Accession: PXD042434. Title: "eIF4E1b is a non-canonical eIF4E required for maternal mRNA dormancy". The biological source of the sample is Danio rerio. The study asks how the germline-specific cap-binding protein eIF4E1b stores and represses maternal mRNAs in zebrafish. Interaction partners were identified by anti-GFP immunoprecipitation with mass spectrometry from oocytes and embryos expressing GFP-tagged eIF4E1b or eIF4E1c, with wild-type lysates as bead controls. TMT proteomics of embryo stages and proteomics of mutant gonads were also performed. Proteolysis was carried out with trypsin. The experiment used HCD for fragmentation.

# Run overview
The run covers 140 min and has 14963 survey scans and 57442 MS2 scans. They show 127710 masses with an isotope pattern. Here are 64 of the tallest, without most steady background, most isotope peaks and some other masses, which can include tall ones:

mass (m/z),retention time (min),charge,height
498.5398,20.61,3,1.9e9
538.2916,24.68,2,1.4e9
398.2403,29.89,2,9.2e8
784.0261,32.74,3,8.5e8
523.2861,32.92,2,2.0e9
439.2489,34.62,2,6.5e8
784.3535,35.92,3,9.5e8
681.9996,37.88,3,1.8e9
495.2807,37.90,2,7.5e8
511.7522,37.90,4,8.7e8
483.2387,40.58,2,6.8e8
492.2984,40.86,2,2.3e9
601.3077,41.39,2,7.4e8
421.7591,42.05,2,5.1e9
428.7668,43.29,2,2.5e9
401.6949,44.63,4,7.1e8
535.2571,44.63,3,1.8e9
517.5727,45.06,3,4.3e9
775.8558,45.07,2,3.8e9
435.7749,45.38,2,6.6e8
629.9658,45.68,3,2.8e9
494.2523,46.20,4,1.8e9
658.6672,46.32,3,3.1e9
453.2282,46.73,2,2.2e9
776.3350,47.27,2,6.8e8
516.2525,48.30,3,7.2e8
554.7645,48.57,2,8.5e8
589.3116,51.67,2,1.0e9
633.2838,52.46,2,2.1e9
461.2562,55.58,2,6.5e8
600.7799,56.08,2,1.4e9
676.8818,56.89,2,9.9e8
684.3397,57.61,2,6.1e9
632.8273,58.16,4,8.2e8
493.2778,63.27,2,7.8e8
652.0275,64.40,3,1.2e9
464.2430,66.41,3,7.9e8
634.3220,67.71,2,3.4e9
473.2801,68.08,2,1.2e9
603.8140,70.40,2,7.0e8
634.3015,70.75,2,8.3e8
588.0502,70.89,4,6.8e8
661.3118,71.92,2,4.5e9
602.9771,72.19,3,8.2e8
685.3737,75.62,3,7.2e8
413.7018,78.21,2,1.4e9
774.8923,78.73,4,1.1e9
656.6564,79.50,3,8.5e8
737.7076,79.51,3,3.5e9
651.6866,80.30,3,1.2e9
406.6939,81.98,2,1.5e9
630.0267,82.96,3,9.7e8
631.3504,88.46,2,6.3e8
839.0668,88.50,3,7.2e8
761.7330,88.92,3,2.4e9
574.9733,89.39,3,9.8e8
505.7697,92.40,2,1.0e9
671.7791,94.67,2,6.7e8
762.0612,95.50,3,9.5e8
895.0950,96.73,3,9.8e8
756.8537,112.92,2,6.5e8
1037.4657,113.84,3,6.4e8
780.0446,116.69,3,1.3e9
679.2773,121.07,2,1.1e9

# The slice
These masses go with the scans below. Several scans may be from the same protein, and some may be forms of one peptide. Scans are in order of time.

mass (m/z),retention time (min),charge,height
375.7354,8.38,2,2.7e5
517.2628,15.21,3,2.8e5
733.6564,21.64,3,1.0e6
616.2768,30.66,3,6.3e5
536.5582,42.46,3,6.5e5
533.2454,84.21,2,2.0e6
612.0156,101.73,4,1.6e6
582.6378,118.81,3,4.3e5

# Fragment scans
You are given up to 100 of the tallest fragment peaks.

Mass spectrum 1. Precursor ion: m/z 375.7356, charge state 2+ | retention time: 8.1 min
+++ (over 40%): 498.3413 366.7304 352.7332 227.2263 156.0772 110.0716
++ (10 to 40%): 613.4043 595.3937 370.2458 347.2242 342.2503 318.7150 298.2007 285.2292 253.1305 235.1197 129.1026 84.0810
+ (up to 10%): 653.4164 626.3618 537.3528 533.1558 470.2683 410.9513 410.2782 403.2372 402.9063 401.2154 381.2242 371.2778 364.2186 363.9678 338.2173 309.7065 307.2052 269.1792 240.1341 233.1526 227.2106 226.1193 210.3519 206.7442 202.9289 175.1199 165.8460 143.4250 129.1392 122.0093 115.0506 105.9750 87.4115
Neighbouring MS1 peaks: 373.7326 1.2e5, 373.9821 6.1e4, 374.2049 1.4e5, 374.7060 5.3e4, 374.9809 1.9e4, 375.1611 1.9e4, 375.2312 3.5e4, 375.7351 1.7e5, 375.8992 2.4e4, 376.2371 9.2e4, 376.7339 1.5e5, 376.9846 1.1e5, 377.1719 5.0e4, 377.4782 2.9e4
Matches: not identified

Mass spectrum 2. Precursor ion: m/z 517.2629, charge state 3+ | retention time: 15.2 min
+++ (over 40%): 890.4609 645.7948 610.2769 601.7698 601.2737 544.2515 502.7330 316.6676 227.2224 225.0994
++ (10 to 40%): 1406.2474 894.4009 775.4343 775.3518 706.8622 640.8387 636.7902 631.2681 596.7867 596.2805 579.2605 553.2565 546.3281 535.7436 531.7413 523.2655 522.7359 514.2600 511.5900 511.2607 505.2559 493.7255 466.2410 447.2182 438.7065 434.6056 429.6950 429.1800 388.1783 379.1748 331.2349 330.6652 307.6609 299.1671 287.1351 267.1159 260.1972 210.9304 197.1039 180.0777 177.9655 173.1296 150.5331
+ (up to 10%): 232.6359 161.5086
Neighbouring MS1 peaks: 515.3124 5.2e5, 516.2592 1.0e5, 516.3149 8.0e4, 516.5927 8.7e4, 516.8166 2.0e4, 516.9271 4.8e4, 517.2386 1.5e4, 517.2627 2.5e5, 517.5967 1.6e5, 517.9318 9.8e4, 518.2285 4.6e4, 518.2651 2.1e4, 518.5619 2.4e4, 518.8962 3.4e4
Matches:
1) HSLQGHDTQTNAIK: almost certain
Ions assigned: {"610.2769": "b11^2", "544.2515": "b10-18^2", "601.7698": "b11-17^2", "601.2737": "b11-18^2", "225.0994": "b2", "645.7948": "b12^2", "502.7330": "b9^2", "890.4609": "y8", "388.1783": "b7^2", "636.7902": "b12-18^2", "553.2565": "b10^2", "775.4343": "y7", "523.2655": "b5", "330.6652": "b6^2", "505.2559": "b5-18", "493.7255": "b9-18^2", "197.1039": "a2", "546.3281": "y5", "514.2600": "y9^2", "511.5900": "parent-17^3", "260.1972": "y2", "429.6950": "b8-18^2", "706.8622": "y13^2", "379.1748": "b7-18^2", "438.7065": "b8^2", "466.2410": "b4", "287.1351": "internal TNA", "331.2349": "y3", "511.2607": "parent-18^3", "775.3518": "b7"}

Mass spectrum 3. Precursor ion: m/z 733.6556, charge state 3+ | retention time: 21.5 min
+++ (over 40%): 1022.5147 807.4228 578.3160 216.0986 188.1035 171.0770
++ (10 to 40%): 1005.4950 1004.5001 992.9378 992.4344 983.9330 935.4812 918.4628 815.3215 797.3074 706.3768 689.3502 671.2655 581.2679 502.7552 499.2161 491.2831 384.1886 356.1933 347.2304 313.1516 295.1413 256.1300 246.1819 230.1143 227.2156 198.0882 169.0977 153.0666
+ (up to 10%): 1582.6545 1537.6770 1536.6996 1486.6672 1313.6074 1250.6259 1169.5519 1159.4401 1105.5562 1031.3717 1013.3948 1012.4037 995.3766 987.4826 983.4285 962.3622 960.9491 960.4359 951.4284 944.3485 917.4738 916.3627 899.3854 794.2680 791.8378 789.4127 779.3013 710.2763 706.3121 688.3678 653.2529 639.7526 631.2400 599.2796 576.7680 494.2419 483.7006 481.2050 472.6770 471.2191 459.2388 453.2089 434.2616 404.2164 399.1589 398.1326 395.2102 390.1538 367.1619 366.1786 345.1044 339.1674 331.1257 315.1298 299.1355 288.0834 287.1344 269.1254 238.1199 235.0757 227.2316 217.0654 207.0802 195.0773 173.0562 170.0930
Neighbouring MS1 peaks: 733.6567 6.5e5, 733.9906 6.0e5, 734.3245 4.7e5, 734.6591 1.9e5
Matches: none found

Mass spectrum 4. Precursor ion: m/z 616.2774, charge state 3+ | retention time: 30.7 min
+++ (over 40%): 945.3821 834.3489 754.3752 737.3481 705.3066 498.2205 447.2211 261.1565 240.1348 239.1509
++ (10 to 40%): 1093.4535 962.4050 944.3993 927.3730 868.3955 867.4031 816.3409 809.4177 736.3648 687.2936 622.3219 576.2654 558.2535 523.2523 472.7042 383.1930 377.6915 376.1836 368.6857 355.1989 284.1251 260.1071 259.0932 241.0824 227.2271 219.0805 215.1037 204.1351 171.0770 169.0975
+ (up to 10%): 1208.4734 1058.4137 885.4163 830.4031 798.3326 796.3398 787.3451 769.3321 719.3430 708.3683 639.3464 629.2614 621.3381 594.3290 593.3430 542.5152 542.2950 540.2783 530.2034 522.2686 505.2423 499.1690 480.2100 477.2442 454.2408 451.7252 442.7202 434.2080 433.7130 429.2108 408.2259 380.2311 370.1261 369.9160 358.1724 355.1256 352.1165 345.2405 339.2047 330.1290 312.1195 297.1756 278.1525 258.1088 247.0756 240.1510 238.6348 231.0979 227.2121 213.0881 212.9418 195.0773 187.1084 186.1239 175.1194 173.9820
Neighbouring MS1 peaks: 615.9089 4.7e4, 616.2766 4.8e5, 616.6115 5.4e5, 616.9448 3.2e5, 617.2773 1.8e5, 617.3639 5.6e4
Matches:
1) QKPADVDMQEEEADGGK: almost certain
Ions assigned: {"834.3489": "y8", "261.1565": "y3", "498.2205": "internal PADVD", "705.3066": "y7", "945.3821": "y9-17", "737.3481": "b7-17", "240.1348": "b2-17", "447.2211": "y5", "239.1509": "b2-18", "754.3752": "b7", "376.1836": "y4", "576.2654": "y6", "284.1251": "internal PAD", "962.4050": "y9", "368.6857": "b7-18^2", "816.3409": "y8-18", "736.3648": "b7-18", "241.0824": "internal EE-18", "523.2523": "b5-17", "383.1930": "internal PADV", "687.2936": "y7-18", "472.7042": "y9-18^2", "622.3219": "b6-17", "558.2535": "y6-18", "204.1351": "y2", "219.0805": "internal DM-28", "868.3955": "b8-17", "377.6915": "b7^2", "944.3993": "y9-18", "215.1037": "internal DV", "259.0932": "internal EE", "169.0975": "b3-17^2", "260.1071": "internal MQ", "867.4031": "b8-18", "1093.4535": "y10", "885.4163": "b8", "621.3381": "b6-18", "540.2783": "b5", "639.3464": "b6", "408.2259": "b4-17", "629.2614": "internal PADVDM", "522.2686": "b5-18", "1208.4734": "y11", "247.0756": "internal DM", "186.1239": "y2-18", "187.1084": "y2-17", "330.1290": "internal DVD", "434.2080": "b8-18^2", "358.1724": "y4-18", "258.1088": "internal QE", "231.0979": "internal EE-28", "429.2108": "y5-18"}

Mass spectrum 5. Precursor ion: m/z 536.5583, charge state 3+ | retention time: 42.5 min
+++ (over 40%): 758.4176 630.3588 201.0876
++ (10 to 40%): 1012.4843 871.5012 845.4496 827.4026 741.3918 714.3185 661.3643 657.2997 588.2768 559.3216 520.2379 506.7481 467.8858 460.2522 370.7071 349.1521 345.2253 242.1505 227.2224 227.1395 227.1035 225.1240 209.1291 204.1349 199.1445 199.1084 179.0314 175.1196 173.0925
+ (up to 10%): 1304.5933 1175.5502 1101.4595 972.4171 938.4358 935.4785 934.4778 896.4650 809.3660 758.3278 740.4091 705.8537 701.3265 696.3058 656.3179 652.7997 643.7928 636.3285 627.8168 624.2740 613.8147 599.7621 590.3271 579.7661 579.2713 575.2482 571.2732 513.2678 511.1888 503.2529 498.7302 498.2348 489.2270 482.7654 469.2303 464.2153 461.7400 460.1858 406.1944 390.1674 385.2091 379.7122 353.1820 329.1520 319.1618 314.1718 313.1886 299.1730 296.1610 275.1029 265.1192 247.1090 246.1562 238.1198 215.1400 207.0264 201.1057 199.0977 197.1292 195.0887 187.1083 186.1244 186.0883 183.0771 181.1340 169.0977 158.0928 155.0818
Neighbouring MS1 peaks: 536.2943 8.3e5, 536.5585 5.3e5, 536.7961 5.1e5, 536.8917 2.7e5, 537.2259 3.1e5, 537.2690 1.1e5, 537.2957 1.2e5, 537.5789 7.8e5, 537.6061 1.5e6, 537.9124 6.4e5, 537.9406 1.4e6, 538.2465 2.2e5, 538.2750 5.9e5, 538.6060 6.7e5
Matches:
1) GC[+45.9877]PEYGQLGHNSDGK: highly likely
Ions assigned: {"204.1349": "y2", "714.3185": "y7", "179.0314": "a2", "588.2768": "y11^2", "827.4026": "y8", "467.8858": "y13^3", "506.7481": "y10^2", "1012.4843": "y10", "520.2379": "y5", "349.1521": "y7-17^2", "657.2997": "y6", "187.1083": "y2-17", "1175.5502": "y11", "701.3265": "y13^2", "652.7997": "y12^2", "575.2482": "internal PEYGQ", "186.1244": "y2-18", "390.1674": "internal PEY", "207.0264": "b2", "319.1618": "y3", "643.7928": "y12-18^2", "938.4358": "y9-17", "406.1944": "y4", "469.2303": "y9-18^2", "329.1520": "y6^2", "579.7661": "y11-17^2", "498.2348": "y10-17^2", "696.3058": "y7-18", "579.2713": "y11-18^2", "299.1730": "internal GQL", "195.0887": "y4-17^2", "1304.5933": "y12"}

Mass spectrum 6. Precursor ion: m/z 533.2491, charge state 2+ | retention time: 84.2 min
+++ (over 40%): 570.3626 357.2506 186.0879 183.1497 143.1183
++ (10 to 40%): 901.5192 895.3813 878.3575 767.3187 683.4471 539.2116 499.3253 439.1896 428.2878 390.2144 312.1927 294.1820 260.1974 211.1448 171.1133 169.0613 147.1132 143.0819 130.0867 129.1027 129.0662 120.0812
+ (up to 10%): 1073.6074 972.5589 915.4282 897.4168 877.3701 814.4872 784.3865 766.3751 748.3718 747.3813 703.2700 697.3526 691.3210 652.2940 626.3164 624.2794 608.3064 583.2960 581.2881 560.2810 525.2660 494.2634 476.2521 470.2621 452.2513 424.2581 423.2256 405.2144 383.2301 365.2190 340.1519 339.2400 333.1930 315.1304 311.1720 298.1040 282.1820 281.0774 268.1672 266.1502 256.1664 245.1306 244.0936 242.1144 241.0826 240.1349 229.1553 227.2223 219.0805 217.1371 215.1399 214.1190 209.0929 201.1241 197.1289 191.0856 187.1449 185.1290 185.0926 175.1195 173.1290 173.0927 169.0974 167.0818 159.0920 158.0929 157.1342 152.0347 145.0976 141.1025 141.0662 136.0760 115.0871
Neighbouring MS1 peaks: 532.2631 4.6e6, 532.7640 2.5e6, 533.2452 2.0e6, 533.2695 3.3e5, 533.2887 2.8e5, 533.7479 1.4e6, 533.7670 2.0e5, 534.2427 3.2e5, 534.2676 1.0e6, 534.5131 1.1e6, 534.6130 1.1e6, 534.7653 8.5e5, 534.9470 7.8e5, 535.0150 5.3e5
Matches:
1) AVQDLC[+45.9877]GWK: highly likely
Ions assigned: {"143.1183": "a2", "147.1132": "y1", "895.3813": "y7", "767.3187": "y6", "878.3575": "y7-17", "539.2116": "y4", "129.1027": "y1-18", "171.1133": "b2", "130.0867": "y1-17", "390.2144": "y3", "439.1896": "y7-18^2", "652.2940": "y5", "159.0920": "imm W", "333.1930": "y2", "877.3701": "y7-18"}
Likely interfering peptide: GQEPLTASMLAAAPLK/3 at m/z 533.29, with b2 186.0879, y2 260.1974, b3 315.1304, y3 357.2506, y4 428.2878, y5 499.3253, b5 525.2660, y6 570.3626, b6 626.3164, y7 683.4471, b7 697.3526, b8 784.3865, y8 814.4872, y9 901.5192, b9 915.4282, y10 972.5589, y11 1073.6074

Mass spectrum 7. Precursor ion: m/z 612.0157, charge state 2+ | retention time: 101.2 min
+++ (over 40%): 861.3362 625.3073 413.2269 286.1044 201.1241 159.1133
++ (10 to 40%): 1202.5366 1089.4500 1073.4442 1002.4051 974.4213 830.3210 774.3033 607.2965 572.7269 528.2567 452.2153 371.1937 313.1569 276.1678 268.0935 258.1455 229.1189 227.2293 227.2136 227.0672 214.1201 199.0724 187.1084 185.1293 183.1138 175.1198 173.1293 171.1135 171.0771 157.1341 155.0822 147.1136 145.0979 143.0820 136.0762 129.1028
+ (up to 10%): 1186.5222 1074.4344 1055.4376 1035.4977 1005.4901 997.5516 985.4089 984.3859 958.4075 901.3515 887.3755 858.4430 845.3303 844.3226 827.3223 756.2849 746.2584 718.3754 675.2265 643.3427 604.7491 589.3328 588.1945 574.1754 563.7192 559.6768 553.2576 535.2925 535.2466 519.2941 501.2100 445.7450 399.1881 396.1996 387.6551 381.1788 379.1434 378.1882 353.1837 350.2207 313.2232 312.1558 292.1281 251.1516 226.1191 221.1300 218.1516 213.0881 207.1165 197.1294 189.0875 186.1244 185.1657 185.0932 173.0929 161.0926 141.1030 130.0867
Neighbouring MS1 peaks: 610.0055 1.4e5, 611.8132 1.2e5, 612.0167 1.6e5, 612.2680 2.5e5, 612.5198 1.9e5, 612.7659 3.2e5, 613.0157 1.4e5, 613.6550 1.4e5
Matches: not identified

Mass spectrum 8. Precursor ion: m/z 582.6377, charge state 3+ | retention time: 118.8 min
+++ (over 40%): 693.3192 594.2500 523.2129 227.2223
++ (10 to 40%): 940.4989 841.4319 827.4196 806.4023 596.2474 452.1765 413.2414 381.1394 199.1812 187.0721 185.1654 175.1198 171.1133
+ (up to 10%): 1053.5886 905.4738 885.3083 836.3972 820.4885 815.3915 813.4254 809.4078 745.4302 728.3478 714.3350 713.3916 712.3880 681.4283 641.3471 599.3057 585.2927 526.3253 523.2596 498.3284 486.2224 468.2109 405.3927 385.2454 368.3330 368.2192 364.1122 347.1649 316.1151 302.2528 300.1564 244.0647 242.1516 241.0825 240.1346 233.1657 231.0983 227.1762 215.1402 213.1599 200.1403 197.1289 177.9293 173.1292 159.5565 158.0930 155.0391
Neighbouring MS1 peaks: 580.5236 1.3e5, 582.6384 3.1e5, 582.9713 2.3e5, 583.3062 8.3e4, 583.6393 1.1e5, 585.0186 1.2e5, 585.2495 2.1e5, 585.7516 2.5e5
Matches:
1) LIEGLGEEVIVAAAC[+45.9877]GR: highly likely
Ions assigned: {"594.2500": "y6", "693.3192": "y7", "523.2129": "y5", "452.1765": "y4", "199.1812": "a2", "841.4319": "b8", "806.4023": "y8", "940.4989": "b9", "175.1198": "y1", "381.1394": "y3", "171.1133": "internal GL", "413.2414": "b4", "187.0721": "internal EG", "185.1654": "internal VI-28", "227.1762": "b2", "526.3253": "b5", "498.3284": "a5", "364.1122": "y3-17", "316.1151": "internal GEE", "905.4738": "y9", "242.1516": "internal VAA", "300.1564": "internal IEG", "213.1599": "internal VI", "347.1649": "y7^2", "158.0930": "y1-17", "712.3880": "b7", "1053.5886": "b10", "385.2454": "a4"}

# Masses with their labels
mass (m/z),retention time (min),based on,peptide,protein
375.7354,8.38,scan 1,unlabelled,-
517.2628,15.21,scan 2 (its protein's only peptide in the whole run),HSLQGHDTQTNAIK,slain2 (rests on one peptide)
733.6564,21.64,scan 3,unlabelled,-
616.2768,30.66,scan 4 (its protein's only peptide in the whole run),QKPADVDMQEEEADGGK,llph (rests on one peptide)
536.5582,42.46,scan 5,GC[+45.9877]PEYGQLGHNSDGK,rcc2
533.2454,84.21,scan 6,AVQDLC[+45.9877]GWK,rcc2
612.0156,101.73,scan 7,unlabelled,-
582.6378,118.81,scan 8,LIEGLGEEVIVAAAC[+45.9877]GR,rcc2

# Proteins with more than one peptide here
- Scans 5, 6 and 8: 3 peptides of Protein RCC2 homolog (rcc2, Q6NYE2). These scans cover residues 168-184, 252-266 and 396-404 of its 495 residues.